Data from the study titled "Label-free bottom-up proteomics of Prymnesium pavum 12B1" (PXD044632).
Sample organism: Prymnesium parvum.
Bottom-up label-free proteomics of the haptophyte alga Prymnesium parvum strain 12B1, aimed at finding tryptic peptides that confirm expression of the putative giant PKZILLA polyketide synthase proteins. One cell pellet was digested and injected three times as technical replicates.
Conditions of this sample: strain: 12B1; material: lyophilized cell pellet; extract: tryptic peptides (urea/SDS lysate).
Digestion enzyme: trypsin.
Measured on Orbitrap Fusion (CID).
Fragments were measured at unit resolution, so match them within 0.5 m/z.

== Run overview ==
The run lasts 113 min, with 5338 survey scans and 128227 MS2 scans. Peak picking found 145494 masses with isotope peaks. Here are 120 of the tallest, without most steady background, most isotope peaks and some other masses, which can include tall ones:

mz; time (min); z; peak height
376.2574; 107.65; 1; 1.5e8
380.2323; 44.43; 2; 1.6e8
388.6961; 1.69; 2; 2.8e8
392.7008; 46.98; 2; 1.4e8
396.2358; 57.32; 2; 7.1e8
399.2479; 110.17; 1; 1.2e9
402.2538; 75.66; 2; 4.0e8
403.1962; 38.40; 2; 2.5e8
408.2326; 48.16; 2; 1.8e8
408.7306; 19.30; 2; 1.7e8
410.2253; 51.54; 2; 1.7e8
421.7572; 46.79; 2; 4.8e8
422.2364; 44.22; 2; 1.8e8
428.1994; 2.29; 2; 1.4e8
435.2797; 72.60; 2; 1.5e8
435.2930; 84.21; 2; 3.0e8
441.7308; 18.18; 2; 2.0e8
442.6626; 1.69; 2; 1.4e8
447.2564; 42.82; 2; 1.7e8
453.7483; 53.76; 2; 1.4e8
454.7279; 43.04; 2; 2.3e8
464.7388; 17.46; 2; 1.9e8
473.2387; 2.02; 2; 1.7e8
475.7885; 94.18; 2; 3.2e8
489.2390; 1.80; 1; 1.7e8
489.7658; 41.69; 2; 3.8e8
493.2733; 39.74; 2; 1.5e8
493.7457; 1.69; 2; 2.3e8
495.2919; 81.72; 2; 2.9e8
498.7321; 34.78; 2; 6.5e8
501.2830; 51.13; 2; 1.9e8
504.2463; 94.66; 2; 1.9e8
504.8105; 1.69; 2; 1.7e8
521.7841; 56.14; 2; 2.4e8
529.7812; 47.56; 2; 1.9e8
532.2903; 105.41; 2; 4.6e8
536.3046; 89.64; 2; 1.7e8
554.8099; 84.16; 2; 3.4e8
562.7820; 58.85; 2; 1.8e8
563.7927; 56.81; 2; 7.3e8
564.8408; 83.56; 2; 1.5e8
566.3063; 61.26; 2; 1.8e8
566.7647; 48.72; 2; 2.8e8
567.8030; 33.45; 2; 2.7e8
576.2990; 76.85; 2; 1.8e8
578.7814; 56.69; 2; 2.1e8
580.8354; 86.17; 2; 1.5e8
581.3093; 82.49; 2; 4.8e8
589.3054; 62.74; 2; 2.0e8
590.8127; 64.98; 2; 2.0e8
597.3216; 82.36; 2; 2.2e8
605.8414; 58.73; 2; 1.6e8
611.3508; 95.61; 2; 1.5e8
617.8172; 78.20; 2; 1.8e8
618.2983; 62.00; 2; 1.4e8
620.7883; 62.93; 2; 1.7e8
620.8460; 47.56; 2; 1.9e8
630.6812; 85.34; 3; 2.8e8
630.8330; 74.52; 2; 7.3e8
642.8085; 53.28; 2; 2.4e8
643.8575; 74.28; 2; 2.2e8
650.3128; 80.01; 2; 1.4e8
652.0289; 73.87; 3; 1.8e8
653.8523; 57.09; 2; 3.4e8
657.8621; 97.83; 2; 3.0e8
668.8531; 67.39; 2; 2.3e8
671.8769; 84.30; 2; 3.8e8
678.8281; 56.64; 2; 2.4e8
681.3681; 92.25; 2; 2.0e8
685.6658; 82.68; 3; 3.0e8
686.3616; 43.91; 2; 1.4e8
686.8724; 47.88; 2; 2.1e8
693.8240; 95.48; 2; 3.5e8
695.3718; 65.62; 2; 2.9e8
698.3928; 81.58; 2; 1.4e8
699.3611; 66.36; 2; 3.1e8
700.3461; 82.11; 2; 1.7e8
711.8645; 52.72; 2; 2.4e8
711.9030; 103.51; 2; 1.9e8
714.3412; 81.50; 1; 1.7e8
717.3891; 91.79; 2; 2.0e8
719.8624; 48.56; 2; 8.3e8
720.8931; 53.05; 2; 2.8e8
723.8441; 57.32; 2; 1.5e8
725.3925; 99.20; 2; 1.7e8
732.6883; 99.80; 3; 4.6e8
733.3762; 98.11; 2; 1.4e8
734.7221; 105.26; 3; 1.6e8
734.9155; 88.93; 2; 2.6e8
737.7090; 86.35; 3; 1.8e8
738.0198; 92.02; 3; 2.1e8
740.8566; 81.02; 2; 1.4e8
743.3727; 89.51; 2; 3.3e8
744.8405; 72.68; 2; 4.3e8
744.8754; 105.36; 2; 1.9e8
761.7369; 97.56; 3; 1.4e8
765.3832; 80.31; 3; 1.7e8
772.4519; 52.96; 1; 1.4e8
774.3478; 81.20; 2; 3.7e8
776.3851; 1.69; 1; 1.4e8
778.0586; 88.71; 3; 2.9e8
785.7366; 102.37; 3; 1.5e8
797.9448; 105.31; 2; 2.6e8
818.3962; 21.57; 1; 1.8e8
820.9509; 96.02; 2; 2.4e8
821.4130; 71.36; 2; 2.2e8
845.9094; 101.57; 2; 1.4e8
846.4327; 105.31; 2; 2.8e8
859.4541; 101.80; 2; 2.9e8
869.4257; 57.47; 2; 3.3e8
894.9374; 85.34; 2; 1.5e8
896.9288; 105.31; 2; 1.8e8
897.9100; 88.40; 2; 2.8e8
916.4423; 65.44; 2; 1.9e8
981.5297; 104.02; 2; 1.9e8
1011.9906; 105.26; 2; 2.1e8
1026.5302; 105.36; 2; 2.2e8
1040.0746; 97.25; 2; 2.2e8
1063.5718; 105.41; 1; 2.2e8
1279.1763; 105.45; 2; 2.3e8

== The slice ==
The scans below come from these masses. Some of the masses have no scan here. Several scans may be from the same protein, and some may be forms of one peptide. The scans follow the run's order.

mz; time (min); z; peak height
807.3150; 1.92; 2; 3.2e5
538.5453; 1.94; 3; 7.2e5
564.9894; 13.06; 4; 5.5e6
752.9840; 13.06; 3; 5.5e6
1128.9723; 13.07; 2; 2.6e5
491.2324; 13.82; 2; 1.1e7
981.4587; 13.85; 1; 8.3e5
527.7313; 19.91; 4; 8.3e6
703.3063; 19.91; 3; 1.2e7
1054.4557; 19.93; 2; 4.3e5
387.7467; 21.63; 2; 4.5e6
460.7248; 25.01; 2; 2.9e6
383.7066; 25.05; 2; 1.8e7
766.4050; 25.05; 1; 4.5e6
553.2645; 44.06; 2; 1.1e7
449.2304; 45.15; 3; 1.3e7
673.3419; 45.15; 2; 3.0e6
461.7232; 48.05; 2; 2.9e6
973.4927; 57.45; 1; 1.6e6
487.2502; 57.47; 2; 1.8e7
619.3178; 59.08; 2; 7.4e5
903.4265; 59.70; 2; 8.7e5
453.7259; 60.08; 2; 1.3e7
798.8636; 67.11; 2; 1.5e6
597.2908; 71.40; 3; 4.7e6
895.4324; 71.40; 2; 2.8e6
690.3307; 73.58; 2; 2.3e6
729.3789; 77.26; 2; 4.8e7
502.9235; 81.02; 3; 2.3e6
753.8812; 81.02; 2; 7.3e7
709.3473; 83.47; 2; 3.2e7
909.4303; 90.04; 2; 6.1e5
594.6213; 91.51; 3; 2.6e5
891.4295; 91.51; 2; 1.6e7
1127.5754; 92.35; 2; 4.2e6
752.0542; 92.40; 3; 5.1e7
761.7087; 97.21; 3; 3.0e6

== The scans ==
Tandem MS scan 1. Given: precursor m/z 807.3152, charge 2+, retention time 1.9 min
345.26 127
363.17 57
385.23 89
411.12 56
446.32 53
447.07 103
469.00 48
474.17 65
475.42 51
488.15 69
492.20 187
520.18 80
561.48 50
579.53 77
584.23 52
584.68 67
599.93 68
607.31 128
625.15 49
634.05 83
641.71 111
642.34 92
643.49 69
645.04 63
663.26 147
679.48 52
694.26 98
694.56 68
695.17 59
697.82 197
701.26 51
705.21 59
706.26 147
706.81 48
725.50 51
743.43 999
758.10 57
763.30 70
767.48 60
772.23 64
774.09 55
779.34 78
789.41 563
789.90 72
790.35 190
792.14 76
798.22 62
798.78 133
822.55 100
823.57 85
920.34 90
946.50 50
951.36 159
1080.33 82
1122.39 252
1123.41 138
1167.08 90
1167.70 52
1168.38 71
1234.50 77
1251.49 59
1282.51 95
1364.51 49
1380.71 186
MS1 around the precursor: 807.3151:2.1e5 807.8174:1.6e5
Annotation:
mz,ion
363.17,y3
492.20,y4
607.31,y5
694.26,y6
822.55,y7
951.36,y8
1080.33,y9
584.23,y10^2+
1282.51,y11
641.71,y11^2+
706.26,y12^2+
447.07,b4
663.26,b6
792.14,b7
920.34,b8
1122.39,b10
1251.49,b11
1380.71,b12
345.26,y3-H2O
474.17,y4-H2O
645.04,b6-H2O
774.09,b7-H2O
1234.50,b11-NH3
1123.41,b10 M+1
Suggested sequence: SDEDSEEKSDEESK - 99%
From: Histidine kinase/HSP90-like ATPase domain-containing protein (AB1Y20_016656, A0AB34ICA3)

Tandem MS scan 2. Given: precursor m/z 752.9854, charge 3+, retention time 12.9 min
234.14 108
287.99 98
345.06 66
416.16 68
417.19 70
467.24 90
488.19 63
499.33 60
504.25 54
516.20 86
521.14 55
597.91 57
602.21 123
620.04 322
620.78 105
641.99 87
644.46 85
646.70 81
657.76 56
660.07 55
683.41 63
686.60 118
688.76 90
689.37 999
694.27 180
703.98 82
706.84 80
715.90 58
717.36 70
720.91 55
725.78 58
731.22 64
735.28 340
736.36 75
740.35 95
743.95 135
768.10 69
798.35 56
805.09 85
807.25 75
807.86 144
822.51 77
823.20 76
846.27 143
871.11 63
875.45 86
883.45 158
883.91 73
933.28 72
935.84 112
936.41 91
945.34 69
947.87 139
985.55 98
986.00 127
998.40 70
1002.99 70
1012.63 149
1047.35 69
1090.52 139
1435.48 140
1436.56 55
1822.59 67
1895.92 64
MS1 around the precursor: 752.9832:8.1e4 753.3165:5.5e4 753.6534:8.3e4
Relative to scan 1, the neutral mass is about 643.32 Da heavier. Shared peaks include that scan's y6, y7 and y11^2+. Shifted by that mass: scan 1's b4 to 1090.52 (b10 here), b7 to 1435.48 (b13 here).
Annotation:
mz,ion
234.14,y2
694.27,y6
822.51,y7
641.99,y11^2+
807.25,y14^2+
935.84,y16^2+
985.55,y17^2+
287.99,b3
516.20,b5
644.46,b6
731.22,b7
846.27,b8
1090.52,b10
1435.48,b13
883.45,b16^2+
947.87,b17^2+
1012.63,b18^2+
345.06,y3-H2O
933.28,y8-H2O
798.35,y14-H2O^2+
1436.56,b13 M+1
Suggested sequence: SAEVEKSDEDSEEKSDEESK - 99%
From: Histidine kinase/HSP90-like ATPase domain-containing protein (AB1Y20_016656, A0AB34ICA3)

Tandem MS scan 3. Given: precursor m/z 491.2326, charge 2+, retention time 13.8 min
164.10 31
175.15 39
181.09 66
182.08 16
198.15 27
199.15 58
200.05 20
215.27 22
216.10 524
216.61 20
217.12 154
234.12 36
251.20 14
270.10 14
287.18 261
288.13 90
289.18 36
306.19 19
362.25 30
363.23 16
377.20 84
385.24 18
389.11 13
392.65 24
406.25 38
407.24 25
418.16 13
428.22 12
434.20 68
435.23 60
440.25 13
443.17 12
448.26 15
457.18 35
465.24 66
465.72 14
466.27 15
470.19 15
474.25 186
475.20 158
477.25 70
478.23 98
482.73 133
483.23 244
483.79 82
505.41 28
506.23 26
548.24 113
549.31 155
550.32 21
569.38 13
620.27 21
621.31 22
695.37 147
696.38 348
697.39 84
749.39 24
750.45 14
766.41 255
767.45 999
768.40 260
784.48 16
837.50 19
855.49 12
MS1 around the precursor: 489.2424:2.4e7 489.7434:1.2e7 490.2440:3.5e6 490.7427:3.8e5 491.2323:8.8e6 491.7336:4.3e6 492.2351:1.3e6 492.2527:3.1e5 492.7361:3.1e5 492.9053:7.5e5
Annotation:
mz,ion
234.12,y2
362.25,y3
548.24,y5
695.37,y6
766.41,y7
216.10,b2
287.18,b3
434.20,b4
620.27,b6
749.39,y7-NH3
198.15,b2-H2O
199.15,b2-NH3
406.25,a4
750.45,y7-NH3 M+1
Suggested sequence: SQAFADQSK - 99%
From: Histidine kinase/HSP90-like ATPase domain-containing protein (AB1Y20_016656, A0AB34ICA3)

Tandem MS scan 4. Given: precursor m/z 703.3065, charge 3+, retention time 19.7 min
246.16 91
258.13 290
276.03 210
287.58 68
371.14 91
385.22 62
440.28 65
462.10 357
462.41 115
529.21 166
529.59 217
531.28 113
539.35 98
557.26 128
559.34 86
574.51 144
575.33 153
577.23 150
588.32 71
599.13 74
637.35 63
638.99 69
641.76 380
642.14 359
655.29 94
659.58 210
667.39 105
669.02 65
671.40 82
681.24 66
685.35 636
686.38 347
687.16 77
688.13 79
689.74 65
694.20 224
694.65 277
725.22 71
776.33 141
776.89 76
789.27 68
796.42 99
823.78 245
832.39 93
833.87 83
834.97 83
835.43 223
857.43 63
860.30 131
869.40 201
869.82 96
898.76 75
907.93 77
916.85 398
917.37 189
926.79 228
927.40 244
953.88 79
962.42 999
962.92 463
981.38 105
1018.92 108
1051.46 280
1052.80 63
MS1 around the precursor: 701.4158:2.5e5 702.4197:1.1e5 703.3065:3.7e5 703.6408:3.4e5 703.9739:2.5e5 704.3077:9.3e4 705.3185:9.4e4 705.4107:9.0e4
Annotation:
mz,ion
276.03,y2
462.10,y4
577.23,y5
835.43,y7
1051.46,y9
776.33,y13^2+
833.87,y14^2+
869.40,y15^2+
926.79,y16^2+
962.42,y17^2+
642.14,y17^3+
1018.92,y18^2+
371.14,b4
557.26,b6
685.35,b7
529.59,b10^2+
637.35,b12^2+
823.78,b15^2+
916.85,b17^2+
981.38,b18^2+
258.13,y2-H2O
688.13,y6-H2O
667.39,b7-H2O
796.42,b8-NH3
907.93,b17-H2O^2+
686.38,b7 M+1
Suggested sequence: ALADADKKEDSEEEDGEEK - 99%
From: Histidine kinase/HSP90-like ATPase domain-containing protein (AB1Y20_016656, A0AB34ICA3)

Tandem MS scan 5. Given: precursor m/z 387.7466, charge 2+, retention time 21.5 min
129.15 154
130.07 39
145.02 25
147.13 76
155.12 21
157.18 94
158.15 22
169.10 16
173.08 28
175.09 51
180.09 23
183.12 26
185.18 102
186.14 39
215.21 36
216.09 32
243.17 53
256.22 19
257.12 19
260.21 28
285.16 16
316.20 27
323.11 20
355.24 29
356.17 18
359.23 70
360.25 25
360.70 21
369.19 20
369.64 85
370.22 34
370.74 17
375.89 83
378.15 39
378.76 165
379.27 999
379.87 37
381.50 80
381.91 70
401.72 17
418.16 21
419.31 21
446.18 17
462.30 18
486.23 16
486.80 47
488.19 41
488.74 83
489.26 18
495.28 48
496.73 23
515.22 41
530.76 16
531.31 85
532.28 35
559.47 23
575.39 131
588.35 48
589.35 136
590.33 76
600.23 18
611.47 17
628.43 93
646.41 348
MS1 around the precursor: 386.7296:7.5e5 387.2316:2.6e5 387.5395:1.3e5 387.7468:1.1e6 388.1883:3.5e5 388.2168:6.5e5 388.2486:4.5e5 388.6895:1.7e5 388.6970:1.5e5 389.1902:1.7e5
Annotation:
mz,ion
147.13,y1
260.21,y2
575.39,y5
646.41,y6
515.22,b5
628.43,b6
129.15,y1-H2O
243.17,y2-NH3
183.12,b2-NH3
378.76,prec-H2O^2+
Suggested sequence: KALAMIK - 98%
From: Histidine kinase/HSP90-like ATPase domain-containing protein (AB1Y20_016656, A0AB34ICA3)

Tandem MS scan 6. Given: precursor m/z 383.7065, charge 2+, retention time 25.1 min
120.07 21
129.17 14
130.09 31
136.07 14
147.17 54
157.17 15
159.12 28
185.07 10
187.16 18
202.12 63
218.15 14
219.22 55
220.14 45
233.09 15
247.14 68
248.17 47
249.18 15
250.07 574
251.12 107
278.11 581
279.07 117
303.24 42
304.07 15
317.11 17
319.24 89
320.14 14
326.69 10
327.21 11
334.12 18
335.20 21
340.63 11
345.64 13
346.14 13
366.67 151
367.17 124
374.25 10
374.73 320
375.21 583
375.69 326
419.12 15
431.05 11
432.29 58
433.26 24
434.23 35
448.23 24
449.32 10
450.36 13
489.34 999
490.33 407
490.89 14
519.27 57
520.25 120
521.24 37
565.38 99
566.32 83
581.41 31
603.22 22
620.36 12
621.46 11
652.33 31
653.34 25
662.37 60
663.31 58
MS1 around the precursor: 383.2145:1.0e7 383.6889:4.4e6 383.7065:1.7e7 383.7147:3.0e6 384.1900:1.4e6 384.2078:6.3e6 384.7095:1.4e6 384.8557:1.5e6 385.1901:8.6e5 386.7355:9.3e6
Annotation:
mz,ion
147.17,y1
319.24,y3
432.29,y4
489.34,y5
652.33,y6
278.11,b2
335.20,b3
448.23,b4
130.09,y1-NH3
603.22,b6-NH3
250.07,a2
374.73,prec-H2O^2+
375.69,prec-NH3^2+
490.33,y5 M+1
Suggested sequence: NYGITAK - 99%
From: Uncharacterized protein (AB1Y20_020647, A0AB34JY14)

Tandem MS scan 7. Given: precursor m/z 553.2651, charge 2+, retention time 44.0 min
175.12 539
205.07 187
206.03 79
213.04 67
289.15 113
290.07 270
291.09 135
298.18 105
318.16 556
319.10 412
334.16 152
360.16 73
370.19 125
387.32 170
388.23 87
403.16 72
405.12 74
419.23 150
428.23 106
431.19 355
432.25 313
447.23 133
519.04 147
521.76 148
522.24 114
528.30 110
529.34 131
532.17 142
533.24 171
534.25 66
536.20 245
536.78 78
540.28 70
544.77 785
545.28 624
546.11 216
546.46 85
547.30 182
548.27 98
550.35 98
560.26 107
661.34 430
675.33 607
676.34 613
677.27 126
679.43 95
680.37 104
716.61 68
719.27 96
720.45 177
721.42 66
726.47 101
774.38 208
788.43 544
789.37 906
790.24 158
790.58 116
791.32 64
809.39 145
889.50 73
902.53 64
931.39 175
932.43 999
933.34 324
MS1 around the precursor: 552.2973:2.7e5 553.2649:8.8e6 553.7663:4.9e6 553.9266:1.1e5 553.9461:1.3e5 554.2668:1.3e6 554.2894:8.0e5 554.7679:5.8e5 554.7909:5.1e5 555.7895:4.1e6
Annotation:
mz,ion
175.12,y1
289.15,y2
360.16,y3
675.33,y6
788.43,y7
205.07,b2
318.16,b3
560.26,b5
931.39,b9
528.30,y5-H2O
290.07,a3
403.16,a4
431.19,b4 or y4
Suggested sequence: M[Oxidation]GLIEDAANR - 99%
From: Histidine kinase/HSP90-like ATPase domain-containing protein (AB1Y20_016656, A0AB34ICA3)

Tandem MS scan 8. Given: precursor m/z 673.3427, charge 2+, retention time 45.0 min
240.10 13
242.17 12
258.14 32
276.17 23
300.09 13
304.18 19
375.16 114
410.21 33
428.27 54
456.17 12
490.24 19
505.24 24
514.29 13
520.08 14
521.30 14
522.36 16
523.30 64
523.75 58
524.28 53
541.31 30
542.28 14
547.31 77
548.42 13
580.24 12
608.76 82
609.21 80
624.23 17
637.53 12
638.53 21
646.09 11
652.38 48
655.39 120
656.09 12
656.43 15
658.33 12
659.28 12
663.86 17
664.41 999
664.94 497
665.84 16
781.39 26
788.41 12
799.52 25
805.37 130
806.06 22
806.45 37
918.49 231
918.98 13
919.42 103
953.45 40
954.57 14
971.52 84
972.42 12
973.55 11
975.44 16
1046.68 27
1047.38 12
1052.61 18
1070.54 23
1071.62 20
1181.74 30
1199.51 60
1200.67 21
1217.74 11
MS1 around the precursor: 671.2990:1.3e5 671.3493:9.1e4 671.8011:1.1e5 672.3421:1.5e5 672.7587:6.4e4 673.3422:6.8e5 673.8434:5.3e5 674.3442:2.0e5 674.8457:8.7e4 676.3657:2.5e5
Annotation:
mz,ion
276.17,y2
375.16,y3
547.31,y5
805.37,y7
918.49,y8
1046.68,y9
523.75,y9^2+
608.76,y11^2+
428.27,b4
541.31,b5
799.52,b7
971.52,b9
1070.54,b10
1199.51,b11
258.14,y2-H2O
410.21,b4-H2O
523.30,b5-H2O
652.38,b6-H2O
781.39,b7-H2O
953.45,b9-H2O
664.41,prec-H2O^2+
542.28,b5 M+1
548.42,y5 M+1
954.57,b9-H2O M+1
972.42,b9 M+1
1200.67,b11 M+1
Suggested sequence: EGLKLEEGDVEK - 99%
From: Histidine kinase/HSP90-like ATPase domain-containing protein (AB1Y20_016656, A0AB34ICA3)

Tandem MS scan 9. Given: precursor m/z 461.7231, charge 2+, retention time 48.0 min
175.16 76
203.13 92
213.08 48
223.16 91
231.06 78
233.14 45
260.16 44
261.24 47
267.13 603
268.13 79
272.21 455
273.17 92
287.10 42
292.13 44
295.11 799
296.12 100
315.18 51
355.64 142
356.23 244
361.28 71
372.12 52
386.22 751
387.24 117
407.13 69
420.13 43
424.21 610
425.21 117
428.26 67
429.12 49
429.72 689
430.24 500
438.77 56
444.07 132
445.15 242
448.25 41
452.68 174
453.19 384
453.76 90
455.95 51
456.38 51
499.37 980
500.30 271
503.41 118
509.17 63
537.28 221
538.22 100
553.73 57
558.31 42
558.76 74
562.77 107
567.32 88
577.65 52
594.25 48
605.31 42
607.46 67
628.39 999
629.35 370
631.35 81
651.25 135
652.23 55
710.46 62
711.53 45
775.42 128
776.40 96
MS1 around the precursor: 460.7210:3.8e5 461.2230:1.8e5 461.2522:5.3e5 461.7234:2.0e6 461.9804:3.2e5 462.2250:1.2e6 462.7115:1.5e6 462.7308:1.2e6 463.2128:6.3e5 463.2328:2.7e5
Annotation:
mz,ion
175.16,y1
272.21,y2
386.22,y3
499.37,y4
628.39,y5
775.42,y6
295.11,b2
424.21,b3
537.28,b4
651.25,b5
267.13,a2
453.19,prec-H2O^2+
387.24,y3 M+1
425.21,b3 M+1
500.30,y4 M+1
538.22,b4 M+1
629.35,y5 M+1
652.23,b5 M+1
Suggested sequence: M[Oxidation]FEINPR - 99%
From: Histidine kinase/HSP90-like ATPase domain-containing protein (AB1Y20_016656, A0AB34ICA3)

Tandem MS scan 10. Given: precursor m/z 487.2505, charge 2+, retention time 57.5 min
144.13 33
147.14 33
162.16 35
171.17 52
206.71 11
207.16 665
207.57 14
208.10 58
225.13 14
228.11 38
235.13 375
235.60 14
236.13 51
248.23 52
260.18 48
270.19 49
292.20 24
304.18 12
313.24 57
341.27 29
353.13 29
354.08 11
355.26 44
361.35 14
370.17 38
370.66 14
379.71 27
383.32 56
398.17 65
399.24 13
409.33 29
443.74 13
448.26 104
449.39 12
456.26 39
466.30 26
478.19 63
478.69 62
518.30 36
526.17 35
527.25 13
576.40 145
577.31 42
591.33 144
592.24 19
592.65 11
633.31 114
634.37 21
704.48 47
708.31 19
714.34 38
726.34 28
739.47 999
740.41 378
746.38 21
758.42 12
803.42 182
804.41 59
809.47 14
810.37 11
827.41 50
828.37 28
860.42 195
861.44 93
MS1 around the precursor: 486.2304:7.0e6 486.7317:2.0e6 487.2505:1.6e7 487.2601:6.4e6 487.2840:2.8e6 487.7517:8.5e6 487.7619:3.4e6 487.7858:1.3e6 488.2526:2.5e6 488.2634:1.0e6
Annotation:
mz,ion
147.14,y1
248.23,y2
448.26,y4
576.40,y5
739.47,y6
235.13,b2
398.17,b3
526.17,b4
726.34,b6
827.41,b7
207.16,a2
399.24,b3 M+1
449.39,y4 M+1
527.25,b4 M+1
577.31,y5 M+1
740.41,y6 M+1
828.37,b7 M+1
Suggested sequence: SFYQSLTK - 99%
From: Histidine kinase/HSP90-like ATPase domain-containing protein (AB1Y20_016656, A0AB34ICA3)

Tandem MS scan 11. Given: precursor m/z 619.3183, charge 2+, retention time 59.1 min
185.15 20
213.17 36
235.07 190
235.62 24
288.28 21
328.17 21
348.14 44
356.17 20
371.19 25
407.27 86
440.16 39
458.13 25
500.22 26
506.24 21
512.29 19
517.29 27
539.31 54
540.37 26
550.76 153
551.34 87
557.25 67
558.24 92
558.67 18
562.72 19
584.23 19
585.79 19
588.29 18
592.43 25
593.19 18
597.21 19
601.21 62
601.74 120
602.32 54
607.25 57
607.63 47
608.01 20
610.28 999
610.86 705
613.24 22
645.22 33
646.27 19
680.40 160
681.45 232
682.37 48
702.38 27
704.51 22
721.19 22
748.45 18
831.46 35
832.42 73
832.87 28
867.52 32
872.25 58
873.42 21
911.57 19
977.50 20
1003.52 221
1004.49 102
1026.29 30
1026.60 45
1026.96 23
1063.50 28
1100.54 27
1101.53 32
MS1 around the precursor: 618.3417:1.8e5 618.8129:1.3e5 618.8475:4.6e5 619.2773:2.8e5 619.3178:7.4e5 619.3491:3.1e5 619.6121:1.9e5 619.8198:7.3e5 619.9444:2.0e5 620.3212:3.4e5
Annotation:
mz,ion
517.29,y4
1003.52,y8
1100.54,y9
550.76,y9^2+
235.07,b2
592.43,b5
721.19,b6
1063.50,b9
500.22,y4-NH3
348.14,b3-H2O
610.28,prec-H2O^2+
1004.49,y8 M+1
Suggested sequence: HPMLIELNDR - 98%
From: Histidine kinase/HSP90-like ATPase domain-containing protein (AB1Y20_016656, A0AB34ICA3)

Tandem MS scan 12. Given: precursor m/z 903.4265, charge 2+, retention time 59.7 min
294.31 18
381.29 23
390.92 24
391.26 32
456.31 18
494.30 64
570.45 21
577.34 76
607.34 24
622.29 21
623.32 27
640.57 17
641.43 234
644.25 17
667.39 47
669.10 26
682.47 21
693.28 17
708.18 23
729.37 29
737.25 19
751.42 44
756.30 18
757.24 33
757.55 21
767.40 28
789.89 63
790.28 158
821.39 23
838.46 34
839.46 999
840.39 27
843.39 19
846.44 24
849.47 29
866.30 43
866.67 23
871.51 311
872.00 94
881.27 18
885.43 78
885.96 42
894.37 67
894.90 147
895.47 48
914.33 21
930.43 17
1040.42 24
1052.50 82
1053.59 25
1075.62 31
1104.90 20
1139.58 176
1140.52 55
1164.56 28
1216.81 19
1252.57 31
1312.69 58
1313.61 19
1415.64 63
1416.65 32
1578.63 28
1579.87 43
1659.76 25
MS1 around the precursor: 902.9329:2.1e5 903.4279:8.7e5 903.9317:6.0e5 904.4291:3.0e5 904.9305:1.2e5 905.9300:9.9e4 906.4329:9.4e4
Annotation:
mz,ion
494.30,y4
623.32,y5
751.42,y6
1052.50,y9
1139.58,y10
570.45,y10^2+
1252.57,y11
1415.64,y12
1578.63,y13
790.28,y13^2+
846.44,y14^2+
391.26,b3
667.39,b5
1312.69,b11
1659.76,b14
849.47,y7-NH3
1053.59,y9 M+1
1140.52,y10 M+1
1313.61,b11 M+1
1416.65,y12 M+1
Suggested sequence: NIYYISGEDKESLM[Oxidation]K - 99%
From: Histidine kinase/HSP90-like ATPase domain-containing protein (AB1Y20_016656, A0AB34ICA3)

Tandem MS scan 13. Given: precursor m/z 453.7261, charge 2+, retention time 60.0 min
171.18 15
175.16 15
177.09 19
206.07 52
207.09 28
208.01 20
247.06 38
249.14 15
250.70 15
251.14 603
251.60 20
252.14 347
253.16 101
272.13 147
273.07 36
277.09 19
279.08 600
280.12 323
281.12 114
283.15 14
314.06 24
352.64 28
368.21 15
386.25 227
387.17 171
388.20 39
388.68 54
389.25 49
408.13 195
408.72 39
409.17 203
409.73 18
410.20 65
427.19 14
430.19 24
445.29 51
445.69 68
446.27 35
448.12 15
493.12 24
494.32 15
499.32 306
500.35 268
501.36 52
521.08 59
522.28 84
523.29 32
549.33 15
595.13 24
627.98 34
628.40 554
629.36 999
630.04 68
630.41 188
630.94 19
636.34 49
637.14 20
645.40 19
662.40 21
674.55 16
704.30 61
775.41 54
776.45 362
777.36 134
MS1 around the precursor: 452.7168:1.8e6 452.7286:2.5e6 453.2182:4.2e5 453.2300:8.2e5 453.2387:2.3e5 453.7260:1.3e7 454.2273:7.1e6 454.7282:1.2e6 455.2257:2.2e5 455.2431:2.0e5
Compared with scan 9, the neutral mass is about 15.99 Da lighter. The peaks in common include scan 9's y2, y3, y4, y5 and y6. Moved by the same mass: scan 9's b2 to 279.08, b3 to 408.13, b4 to 521.08.
Annotation:
mz,ion
272.13,y2
386.25,y3
499.32,y4
628.40,y5
775.41,y6
279.08,b2
408.13,b3
521.08,b4
251.14,a2
704.30,a6
Suggested sequence: MFEINPR - 99%
From: Histidine kinase/HSP90-like ATPase domain-containing protein (AB1Y20_016656, A0AB34ICA3)

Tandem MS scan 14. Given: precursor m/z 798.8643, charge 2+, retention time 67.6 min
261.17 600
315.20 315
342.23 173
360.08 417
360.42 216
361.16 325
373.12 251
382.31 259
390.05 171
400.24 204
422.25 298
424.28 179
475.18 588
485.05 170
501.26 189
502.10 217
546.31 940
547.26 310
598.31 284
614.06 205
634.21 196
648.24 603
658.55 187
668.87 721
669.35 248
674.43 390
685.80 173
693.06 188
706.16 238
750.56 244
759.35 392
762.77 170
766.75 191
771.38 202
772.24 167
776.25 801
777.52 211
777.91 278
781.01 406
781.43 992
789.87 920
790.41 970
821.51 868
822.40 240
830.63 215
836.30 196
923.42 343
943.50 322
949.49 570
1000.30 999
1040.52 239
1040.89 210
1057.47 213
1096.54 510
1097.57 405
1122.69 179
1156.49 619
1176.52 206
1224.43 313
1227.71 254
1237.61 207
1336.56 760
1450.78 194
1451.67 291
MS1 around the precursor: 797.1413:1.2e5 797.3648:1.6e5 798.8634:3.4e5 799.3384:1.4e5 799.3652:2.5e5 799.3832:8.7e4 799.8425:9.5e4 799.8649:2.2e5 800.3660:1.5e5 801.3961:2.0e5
Annotation:
mz,ion
261.17,y2
360.08,y3
475.18,y4
546.31,y5
674.43,y6
821.51,y7
949.49,y8
1096.54,y9
1224.43,y10
373.12,b4
501.26,b5
648.24,b6
776.25,b7
923.42,b8
1237.61,b11
1336.56,b12
342.23,y3-H2O
789.87,prec-H2O^2+
547.26,y5 M+1
822.40,y7 M+1
1097.57,y9 M+1
Suggested sequence: GEGEQFQFQADVNK - 99%
From: Histidine kinase/HSP90-like ATPase domain-containing protein (AB1Y20_016656, A0AB34ICA3)

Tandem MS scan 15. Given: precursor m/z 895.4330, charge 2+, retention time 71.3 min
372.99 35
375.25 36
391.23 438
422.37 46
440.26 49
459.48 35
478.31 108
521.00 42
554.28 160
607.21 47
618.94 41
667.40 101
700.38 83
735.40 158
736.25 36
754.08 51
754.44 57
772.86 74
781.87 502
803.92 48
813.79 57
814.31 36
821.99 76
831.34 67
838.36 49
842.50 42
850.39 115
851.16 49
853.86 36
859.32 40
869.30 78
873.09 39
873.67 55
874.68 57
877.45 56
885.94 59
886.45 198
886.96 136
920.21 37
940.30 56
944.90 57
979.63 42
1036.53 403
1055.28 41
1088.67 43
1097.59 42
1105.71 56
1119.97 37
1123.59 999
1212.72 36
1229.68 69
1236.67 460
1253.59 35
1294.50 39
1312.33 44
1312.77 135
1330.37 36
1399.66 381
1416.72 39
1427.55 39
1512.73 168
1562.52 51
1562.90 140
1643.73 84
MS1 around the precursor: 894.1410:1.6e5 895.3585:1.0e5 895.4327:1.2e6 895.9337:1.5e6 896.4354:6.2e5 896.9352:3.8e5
Relative to scan 12, this peptide measures about 15.99 Da lighter. Shared peaks include that scan's b5 and b11. Moved by the same mass: that scan's b14 to 1643.73, y4 to 478.31, y5 to 607.21, y6 to 735.40, y9 to 1036.53.
Annotation:
mz,ion
478.31,y4
607.21,y5
735.40,y6
850.39,y7
979.63,y8
1036.53,y9
1123.59,y10
1236.67,y11
618.94,y11^2+
1399.66,y12
1562.90,y13
781.87,y13^2+
554.28,b4
667.40,b5
754.44,b6
1312.77,b11
1512.73,b13
1643.73,b14
391.23,y3 or b3
700.38,y12^2+ or b12^2+
886.45,prec-H2O^2+
736.25,y6 M+1
Suggested sequence: NIYYISGEDKESLMK - 99%
From: Histidine kinase/HSP90-like ATPase domain-containing protein (AB1Y20_016656, A0AB34ICA3)

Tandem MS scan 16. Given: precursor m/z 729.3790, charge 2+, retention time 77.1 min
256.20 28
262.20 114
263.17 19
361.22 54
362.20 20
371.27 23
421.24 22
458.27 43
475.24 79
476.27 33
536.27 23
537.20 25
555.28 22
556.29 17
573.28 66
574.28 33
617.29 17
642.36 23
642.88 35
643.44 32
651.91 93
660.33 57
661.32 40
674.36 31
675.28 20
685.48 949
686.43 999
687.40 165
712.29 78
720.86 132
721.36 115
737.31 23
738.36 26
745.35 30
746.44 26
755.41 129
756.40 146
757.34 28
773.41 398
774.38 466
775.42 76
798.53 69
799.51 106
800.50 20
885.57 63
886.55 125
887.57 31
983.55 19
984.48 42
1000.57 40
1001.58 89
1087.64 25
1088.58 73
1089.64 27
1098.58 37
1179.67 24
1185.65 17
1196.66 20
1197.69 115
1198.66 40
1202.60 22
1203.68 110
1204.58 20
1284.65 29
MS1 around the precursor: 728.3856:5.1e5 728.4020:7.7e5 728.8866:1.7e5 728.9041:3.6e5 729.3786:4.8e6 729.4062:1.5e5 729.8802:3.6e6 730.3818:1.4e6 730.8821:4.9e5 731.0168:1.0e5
Annotation:
mz,ion
262.20,y2
361.22,y3
475.24,y4
685.48,y6
798.53,y7
885.57,y8
1000.57,y9
1087.64,y10
1202.60,y11
256.20,b3
371.27,b4
573.28,b6
660.33,b7
773.41,b8
1196.66,b12
1185.65,y11-NH3
1284.65,y12-NH3
555.28,b6-H2O
642.36,b7-H2O
755.41,b8-H2O
756.40,b8-NH3
1179.67,b12-NH3
721.36,prec-NH3^2+
476.27,y4 M+1
574.28,b6 M+1
757.34,b8-NH3 M+1
Suggested sequence: GVVDSDSLPLNVSR - 99%
From: Histidine kinase/HSP90-like ATPase domain-containing protein (AB1Y20_016656, A0AB34ICA3)

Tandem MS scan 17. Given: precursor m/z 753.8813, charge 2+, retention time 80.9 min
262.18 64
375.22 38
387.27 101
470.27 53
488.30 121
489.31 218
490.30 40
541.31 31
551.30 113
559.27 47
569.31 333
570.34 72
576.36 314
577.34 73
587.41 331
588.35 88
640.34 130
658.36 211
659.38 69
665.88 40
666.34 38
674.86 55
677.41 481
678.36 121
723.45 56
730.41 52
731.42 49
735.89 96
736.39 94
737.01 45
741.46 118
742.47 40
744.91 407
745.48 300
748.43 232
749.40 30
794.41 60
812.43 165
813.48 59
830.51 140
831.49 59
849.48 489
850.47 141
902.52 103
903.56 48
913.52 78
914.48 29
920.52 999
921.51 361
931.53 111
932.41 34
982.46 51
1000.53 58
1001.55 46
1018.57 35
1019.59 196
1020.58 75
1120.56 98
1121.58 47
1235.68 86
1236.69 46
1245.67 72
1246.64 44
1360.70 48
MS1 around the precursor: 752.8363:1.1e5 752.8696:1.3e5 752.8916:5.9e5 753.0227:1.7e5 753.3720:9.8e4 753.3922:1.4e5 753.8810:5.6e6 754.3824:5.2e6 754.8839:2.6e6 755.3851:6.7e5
Annotation:
mz,ion
262.18,y2
375.22,y3
489.31,y4
576.36,y5
677.41,y6
748.43,y7
849.48,y8
920.52,y9
1019.59,y10
1120.56,y11
1235.68,y12
674.86,y13^2+
387.27,b4
488.30,b5
587.41,b6
658.36,b7
830.51,b9
931.53,b10
1018.57,b11
1245.67,b13
1360.70,b14
730.41,y7-H2O
902.52,y9-H2O
470.27,b5-H2O
569.31,b6-H2O
640.34,b7-H2O
741.46,b8-H2O
812.43,b9-H2O
913.52,b10-H2O
1000.53,b11-H2O
744.91,prec-H2O^2+
490.30,y4 M+1
577.34,y5 M+1
588.35,b6 M+1
678.36,y6 M+1
742.47,b8-H2O M+1
749.40,y7 M+1
850.47,y8 M+1
914.48,b10-H2O M+1
921.51,y9 M+1
932.41,b10 M+1
1020.58,y10 M+1
1121.58,y11 M+1
1236.69,y12 M+1
1246.64,b13 M+1
Suggested sequence: SALDTVATATSNLDK - 99%
From: Uncharacterized protein (AB1Y20_020647, A0AB34JY14)

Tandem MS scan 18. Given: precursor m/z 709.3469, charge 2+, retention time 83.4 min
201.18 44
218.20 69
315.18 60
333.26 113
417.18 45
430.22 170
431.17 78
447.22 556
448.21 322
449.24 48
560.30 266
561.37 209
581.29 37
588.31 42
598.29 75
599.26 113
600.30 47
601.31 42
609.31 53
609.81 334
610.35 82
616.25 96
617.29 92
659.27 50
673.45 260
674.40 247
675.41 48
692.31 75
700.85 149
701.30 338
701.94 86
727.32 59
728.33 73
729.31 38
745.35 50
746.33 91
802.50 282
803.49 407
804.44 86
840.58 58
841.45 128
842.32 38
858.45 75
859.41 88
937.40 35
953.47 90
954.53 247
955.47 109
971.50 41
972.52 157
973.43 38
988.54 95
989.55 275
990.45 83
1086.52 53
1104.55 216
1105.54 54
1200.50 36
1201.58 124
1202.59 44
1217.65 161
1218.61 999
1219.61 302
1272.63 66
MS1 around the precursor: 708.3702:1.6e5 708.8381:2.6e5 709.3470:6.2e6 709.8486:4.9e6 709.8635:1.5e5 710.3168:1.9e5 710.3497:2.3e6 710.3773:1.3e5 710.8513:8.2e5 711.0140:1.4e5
Annotation:
mz,ion
218.20,y2
333.26,y3
447.22,y4
560.30,y5
673.45,y6
802.50,y7
988.54,y8
1217.65,y10
609.31,y10^2+
430.22,b4
616.25,b5
745.35,b6
858.45,b7
1086.52,y9-NH3
598.29,b5-H2O
599.26,b5-NH3
727.32,b6-H2O
728.33,b6-NH3
840.58,b7-H2O
841.45,b7-NH3
953.47,b8-H2O
954.53,b8-NH3
588.31,a5
701.30,prec-NH3^2+
600.30,b5-NH3 M+1
729.31,b6-NH3 M+1
842.32,b7-NH3 M+1
955.47,b8-NH3 M+1
Suggested sequence: TVNDWELINDAK - 99%
From: Histidine kinase/HSP90-like ATPase domain-containing protein (AB1Y20_016656, A0AB34ICA3)

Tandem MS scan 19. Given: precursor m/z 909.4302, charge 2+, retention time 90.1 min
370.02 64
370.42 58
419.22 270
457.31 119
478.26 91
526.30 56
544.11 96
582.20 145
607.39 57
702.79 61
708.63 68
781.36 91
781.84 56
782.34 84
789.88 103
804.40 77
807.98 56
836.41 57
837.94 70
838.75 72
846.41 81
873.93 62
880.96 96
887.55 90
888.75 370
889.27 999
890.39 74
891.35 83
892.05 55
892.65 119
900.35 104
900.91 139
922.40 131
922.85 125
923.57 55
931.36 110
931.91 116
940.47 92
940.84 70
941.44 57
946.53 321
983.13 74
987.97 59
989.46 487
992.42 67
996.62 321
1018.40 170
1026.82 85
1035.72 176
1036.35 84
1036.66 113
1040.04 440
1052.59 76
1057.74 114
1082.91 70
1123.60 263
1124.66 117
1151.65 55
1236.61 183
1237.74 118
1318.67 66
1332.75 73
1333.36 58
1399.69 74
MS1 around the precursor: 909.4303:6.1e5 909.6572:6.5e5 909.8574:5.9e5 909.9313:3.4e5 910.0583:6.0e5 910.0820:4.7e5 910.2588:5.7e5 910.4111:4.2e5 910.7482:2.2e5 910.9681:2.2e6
Relative to scan 15, this peptide measures about 27.99 Da heavier. Recurring here: that scan's y4, y5, y9, y10, y11 and y13^2+. Moved by the same mass: scan 15's b4 to 582.20.
Annotation:
mz,ion
478.26,y4
607.39,y5
1036.35,y9
1123.60,y10
1236.61,y11
781.84,y13^2+
419.22,b3
582.20,b4
940.47,a8
900.35,prec-H2O^2+
1124.66,y10 M+1
1237.74,y11 M+1
Suggested sequence: [Formyl]-NIYYISGEDKESLMK - 90%
From: Histidine kinase/HSP90-like ATPase domain-containing protein (AB1Y20_016656, A0AB34ICA3)

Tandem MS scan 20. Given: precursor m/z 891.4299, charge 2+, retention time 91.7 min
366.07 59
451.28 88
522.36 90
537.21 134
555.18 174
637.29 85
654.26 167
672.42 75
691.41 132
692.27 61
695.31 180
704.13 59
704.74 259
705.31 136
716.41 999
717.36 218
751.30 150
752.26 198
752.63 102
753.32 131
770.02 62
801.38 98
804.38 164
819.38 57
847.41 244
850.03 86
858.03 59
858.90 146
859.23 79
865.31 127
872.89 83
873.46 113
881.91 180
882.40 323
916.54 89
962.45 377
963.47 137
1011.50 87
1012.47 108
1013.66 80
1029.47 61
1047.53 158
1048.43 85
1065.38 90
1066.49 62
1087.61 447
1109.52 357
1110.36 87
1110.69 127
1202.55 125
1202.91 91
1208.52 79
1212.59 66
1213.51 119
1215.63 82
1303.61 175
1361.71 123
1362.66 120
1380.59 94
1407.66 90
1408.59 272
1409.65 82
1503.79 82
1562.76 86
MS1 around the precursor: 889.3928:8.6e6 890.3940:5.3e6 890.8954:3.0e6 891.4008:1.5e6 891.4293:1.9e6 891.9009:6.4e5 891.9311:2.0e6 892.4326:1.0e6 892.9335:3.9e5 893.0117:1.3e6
Annotation:
mz,ion
691.41,y7
804.38,y8
1087.61,y11
1202.55,y12
1303.61,y13
1503.79,y15
752.63,y15^2+
366.07,b3
695.31,b6
451.28,a4
882.40,prec-H2O^2+
692.27,y7 M+1
Suggested sequence: FMSLTDPSVLGEGETAK - 90%
From: Histidine kinase/HSP90-like ATPase domain-containing protein (AB1Y20_016656, A0AB34ICA3)

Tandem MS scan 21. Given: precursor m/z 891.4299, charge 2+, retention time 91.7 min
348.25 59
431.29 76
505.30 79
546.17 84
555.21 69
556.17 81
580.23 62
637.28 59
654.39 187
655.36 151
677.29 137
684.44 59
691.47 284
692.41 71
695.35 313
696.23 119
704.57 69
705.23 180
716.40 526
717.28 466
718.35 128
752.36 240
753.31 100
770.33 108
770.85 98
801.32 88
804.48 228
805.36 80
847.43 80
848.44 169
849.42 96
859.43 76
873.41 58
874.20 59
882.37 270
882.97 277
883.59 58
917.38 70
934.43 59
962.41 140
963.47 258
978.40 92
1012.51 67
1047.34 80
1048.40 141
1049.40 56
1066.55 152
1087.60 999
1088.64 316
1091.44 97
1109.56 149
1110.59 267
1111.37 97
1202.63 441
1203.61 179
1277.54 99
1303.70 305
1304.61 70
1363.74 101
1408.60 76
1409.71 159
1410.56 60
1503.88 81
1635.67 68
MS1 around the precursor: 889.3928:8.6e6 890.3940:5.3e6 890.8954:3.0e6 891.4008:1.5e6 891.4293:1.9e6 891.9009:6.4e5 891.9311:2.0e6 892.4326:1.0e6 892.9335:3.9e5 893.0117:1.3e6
The same precursor as scan 20 and at about the same time. The peaks in common include that scan's b6, y7, y8, y11, y12, y13, y15 and y15^2+.
Annotation:
mz,ion
505.30,y5
691.47,y7
804.48,y8
1087.60,y11
1202.63,y12
1303.70,y13
1503.88,y15
752.36,y15^2+
580.23,b5
695.35,b6
978.40,b9
1091.44,b10
1277.54,b12
1635.67,b16
431.29,y4-NH3
348.25,b3-H2O
677.29,b6-H2O
882.37,prec-H2O^2+
692.41,y7 M+1
696.23,b6 M+1
805.36,y8 M+1
1088.64,y11 M+1
1203.61,y12 M+1
1304.61,y13 M+1
Suggested sequence: FMSLTDPSVLGEGETAK - 99%
From: Histidine kinase/HSP90-like ATPase domain-containing protein (AB1Y20_016656, A0AB34ICA3)

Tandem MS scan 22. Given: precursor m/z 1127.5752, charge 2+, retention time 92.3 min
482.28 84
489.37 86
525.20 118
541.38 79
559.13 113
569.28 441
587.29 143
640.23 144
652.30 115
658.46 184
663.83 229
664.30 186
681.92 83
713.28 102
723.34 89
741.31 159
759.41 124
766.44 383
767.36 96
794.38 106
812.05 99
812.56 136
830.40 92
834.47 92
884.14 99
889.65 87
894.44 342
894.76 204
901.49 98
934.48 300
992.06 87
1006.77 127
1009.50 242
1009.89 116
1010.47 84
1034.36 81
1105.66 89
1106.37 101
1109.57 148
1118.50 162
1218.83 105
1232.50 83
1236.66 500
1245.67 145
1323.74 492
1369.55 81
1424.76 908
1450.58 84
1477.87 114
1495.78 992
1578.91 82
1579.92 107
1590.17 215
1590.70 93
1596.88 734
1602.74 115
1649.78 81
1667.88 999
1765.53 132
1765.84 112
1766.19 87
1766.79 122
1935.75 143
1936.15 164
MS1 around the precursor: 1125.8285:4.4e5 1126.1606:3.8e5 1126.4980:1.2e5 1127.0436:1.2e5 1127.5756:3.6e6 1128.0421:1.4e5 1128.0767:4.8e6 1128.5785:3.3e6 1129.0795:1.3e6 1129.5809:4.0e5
Against scan 17, this peptide measures about 747.39 Da heavier. Recurring here: that scan's b6, b7, b9 and b13. Moved by the same mass: scan 17's b11 to 1765.84 (b17 here), y2 to 1009.50 (y9 here), y4 to 1236.66 (y11 here), y5 to 1323.74 (y12 here), y6 to 1424.76 (y13 here).
Annotation:
mz,ion
489.37,y5
652.30,y6
766.44,y7
894.44,y8
1009.50,y9
1236.66,y11
1323.74,y12
1424.76,y13
1495.78,y14
1596.88,y15
1667.88,y16
834.47,y16^2+
884.14,y17^2+
934.48,y18^2+
992.06,y19^2+
587.29,b6
658.46,b7
759.41,b8
830.40,b9
1245.67,b13
1602.74,b16
1765.84,b17
1105.66,y10-NH3
569.28,b6-H2O
741.31,b8-H2O
812.56,b9-H2O
1118.50,prec-H2O^2+
767.36,y7 M+1
Suggested sequence: SALDTVATATSNLDKNYGITAK - 99%
From: Uncharacterized protein (AB1Y20_020647, A0AB34JY14)

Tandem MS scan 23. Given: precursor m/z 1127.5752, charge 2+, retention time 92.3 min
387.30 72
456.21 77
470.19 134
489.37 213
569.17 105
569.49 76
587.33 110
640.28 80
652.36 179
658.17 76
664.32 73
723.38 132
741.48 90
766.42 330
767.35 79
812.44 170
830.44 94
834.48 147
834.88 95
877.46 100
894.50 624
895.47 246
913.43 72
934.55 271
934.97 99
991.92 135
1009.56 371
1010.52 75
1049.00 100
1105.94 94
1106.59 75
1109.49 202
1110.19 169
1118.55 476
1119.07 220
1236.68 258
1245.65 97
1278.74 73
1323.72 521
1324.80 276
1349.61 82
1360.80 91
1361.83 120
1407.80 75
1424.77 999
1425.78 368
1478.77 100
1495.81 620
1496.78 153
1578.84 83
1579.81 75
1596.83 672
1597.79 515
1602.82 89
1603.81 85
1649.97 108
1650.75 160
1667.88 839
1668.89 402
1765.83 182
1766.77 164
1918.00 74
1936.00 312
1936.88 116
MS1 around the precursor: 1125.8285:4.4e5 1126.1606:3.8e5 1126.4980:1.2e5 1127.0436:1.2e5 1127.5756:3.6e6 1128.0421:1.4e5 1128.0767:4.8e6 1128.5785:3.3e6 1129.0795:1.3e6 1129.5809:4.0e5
Same precursor as scan 22 and at about the same time. Shared peaks include that scan's y12, y13, y14, y15, y16, y16^2+, y18^2+ and y19^2+.
Annotation:
mz,ion
489.37,y5
652.36,y6
766.42,y7
894.50,y8
1009.56,y9
1236.68,y11
1323.72,y12
1424.77,y13
1495.81,y14
1596.83,y15
1667.88,y16
834.48,y16^2+
934.55,y18^2+
991.92,y19^2+
387.30,b4
587.33,b6
658.17,b7
830.44,b9
1245.65,b13
1360.80,b14
1602.82,b16
1765.83,b17
1936.00,b19
877.46,y8-NH3
1407.80,y13-NH3
1478.77,y14-NH3
1578.84,y15-H2O
470.19,b5-H2O
569.17,b6-H2O
640.28,b7-H2O
741.48,b8-H2O
812.44,b9-H2O
913.43,b10-H2O
1918.00,b19-H2O
1118.55,prec-H2O^2+
767.35,y7 M+1
895.47,y8 M+1
1010.52,y9 M+1
1324.80,y12 M+1
1425.78,y13 M+1
1496.78,y14 M+1
1597.79,y15 M+1
1603.81,b16 M+1
1668.89,y16 M+1
1766.77,b17 M+1
1936.88,b19 M+1
Suggested sequence: SALDTVATATSNLDKNYGITAK - 99%
From: Uncharacterized protein (AB1Y20_020647, A0AB34JY14)

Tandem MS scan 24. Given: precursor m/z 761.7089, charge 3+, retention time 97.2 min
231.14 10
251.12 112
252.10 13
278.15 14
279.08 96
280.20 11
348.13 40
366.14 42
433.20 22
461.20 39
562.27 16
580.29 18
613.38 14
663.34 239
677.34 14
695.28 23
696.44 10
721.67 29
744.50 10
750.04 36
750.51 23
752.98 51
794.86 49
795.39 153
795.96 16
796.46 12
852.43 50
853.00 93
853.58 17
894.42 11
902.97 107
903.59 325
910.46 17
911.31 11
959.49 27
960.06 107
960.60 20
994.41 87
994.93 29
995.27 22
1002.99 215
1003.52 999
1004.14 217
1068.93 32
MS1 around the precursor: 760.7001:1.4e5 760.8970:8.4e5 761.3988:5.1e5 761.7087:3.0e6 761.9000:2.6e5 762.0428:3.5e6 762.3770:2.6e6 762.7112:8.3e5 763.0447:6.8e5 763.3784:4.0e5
Compared with scan 20, the neutral mass is about 501.26 Da heavier. The peaks in common include scan 20's b3 and b6. Moved by the same mass, divided by the ion's charge: scan 20's y15^2+ to 1002.99 (y19^2+ here).
Annotation:
mz,ion
795.39,y15^2+
852.43,y16^2+
902.97,y17^2+
959.49,y18^2+
1002.99,y19^2+
279.08,b2
366.14,b3
695.28,b6
461.20,b4-H2O
251.12,a2
663.34,y19-H2O^3+ or y19-NH3^3+
696.44,b6 M+1
Suggested sequence: FMSLTDPSVLGEGETAKLEMK - 90%
From: Histidine kinase/HSP90-like ATPase domain-containing protein (AB1Y20_016656, A0AB34ICA3)

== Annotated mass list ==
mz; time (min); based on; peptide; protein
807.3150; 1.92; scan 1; SDEDSEEKSDEESK; Histidine kinase/HSP90-like ATPase domain-containing protein (A0AB34ICA3)
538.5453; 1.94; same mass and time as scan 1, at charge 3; SDEDSEEKSDEESK; Histidine kinase/HSP90-like ATPase domain-containing protein (A0AB34ICA3)
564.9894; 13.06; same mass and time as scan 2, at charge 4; SAEVEKSDEDSEEKSDEESK; Histidine kinase/HSP90-like ATPase domain-containing protein (A0AB34ICA3)
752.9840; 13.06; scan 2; SAEVEKSDEDSEEKSDEESK; Histidine kinase/HSP90-like ATPase domain-containing protein (A0AB34ICA3)
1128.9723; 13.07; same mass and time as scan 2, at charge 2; SAEVEKSDEDSEEKSDEESK; Histidine kinase/HSP90-like ATPase domain-containing protein (A0AB34ICA3)
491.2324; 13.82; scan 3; SQAFADQSK; Histidine kinase/HSP90-like ATPase domain-containing protein (A0AB34ICA3)
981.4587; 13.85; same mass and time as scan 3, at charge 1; SQAFADQSK; Histidine kinase/HSP90-like ATPase domain-containing protein (A0AB34ICA3)
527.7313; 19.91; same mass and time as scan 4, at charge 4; ALADADKKEDSEEEDGEEK; Histidine kinase/HSP90-like ATPase domain-containing protein (A0AB34ICA3)
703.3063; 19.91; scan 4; ALADADKKEDSEEEDGEEK; Histidine kinase/HSP90-like ATPase domain-containing protein (A0AB34ICA3)
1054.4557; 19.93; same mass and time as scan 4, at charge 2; ALADADKKEDSEEEDGEEK; Histidine kinase/HSP90-like ATPase domain-containing protein (A0AB34ICA3)
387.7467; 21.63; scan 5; KALAMIK; Histidine kinase/HSP90-like ATPase domain-containing protein (A0AB34ICA3)
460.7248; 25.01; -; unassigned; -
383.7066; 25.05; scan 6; NYGITAK; Uncharacterized protein (A0AB34JY14)
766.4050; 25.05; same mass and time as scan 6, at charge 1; NYGITAK; Uncharacterized protein (A0AB34JY14)
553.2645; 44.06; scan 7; M[Oxidation]GLIEDAANR; Histidine kinase/HSP90-like ATPase domain-containing protein (A0AB34ICA3)
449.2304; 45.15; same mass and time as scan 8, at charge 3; EGLKLEEGDVEK; Histidine kinase/HSP90-like ATPase domain-containing protein (A0AB34ICA3)
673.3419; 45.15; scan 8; EGLKLEEGDVEK; Histidine kinase/HSP90-like ATPase domain-containing protein (A0AB34ICA3)
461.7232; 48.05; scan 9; M[Oxidation]FEINPR; Histidine kinase/HSP90-like ATPase domain-containing protein (A0AB34ICA3)
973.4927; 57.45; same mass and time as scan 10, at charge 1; SFYQSLTK; Histidine kinase/HSP90-like ATPase domain-containing protein (A0AB34ICA3)
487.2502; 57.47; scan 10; SFYQSLTK; Histidine kinase/HSP90-like ATPase domain-containing protein (A0AB34ICA3)
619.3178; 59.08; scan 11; HPMLIELNDR; Histidine kinase/HSP90-like ATPase domain-containing protein (A0AB34ICA3)
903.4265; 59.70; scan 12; NIYYISGEDKESLM[Oxidation]K; Histidine kinase/HSP90-like ATPase domain-containing protein (A0AB34ICA3)
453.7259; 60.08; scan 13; MFEINPR; Histidine kinase/HSP90-like ATPase domain-containing protein (A0AB34ICA3)
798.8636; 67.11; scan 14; GEGEQFQFQADVNK; Histidine kinase/HSP90-like ATPase domain-containing protein (A0AB34ICA3)
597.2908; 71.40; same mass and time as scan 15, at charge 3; NIYYISGEDKESLMK; Histidine kinase/HSP90-like ATPase domain-containing protein (A0AB34ICA3)
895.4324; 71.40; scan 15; NIYYISGEDKESLMK; Histidine kinase/HSP90-like ATPase domain-containing protein (A0AB34ICA3)
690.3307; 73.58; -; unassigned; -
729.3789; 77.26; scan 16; GVVDSDSLPLNVSR; Histidine kinase/HSP90-like ATPase domain-containing protein (A0AB34ICA3)
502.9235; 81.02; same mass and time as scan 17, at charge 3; SALDTVATATSNLDK; Uncharacterized protein (A0AB34JY14)
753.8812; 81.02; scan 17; SALDTVATATSNLDK; Uncharacterized protein (A0AB34JY14)
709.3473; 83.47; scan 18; TVNDWELINDAK; Histidine kinase/HSP90-like ATPase domain-containing protein (A0AB34ICA3)
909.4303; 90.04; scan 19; [Formyl]-NIYYISGEDKESLMK; Histidine kinase/HSP90-like ATPase domain-containing protein (A0AB34ICA3)
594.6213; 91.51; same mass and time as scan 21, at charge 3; FMSLTDPSVLGEGETAK; Histidine kinase/HSP90-like ATPase domain-containing protein (A0AB34ICA3)
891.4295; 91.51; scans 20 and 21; FMSLTDPSVLGEGETAK; Histidine kinase/HSP90-like ATPase domain-containing protein (A0AB34ICA3)
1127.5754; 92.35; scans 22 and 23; SALDTVATATSNLDKNYGITAK; Uncharacterized protein (A0AB34JY14)
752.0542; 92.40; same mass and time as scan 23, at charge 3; SALDTVATATSNLDKNYGITAK; Uncharacterized protein (A0AB34JY14)
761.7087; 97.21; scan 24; FMSLTDPSVLGEGETAKLEMK; Histidine kinase/HSP90-like ATPase domain-containing protein (A0AB34ICA3)

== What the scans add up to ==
- Scans 1, 2, 3, 4, 5, 7, 8, 9, 10, 11, 12, 13, 14, 15, 16, 18, 19, 20, 21 and 24: 16 peptides of Histidine kinase/HSP90-like ATPase domain-containing protein (AB1Y20_016656, A0AB34ICA3). These scans cover residues 46-59, 92-112, 306-317, 334-341, 411-424, 443-488, 502-511, 545-559, 602-613, 671-679 and 688-704 of its 789 residues.
- Scans 6, 17, 22 and 23: 3 peptides of Uncharacterized protein (AB1Y20_020647, A0AB34JY14). These scans cover residues 121-142 of its 187 residues.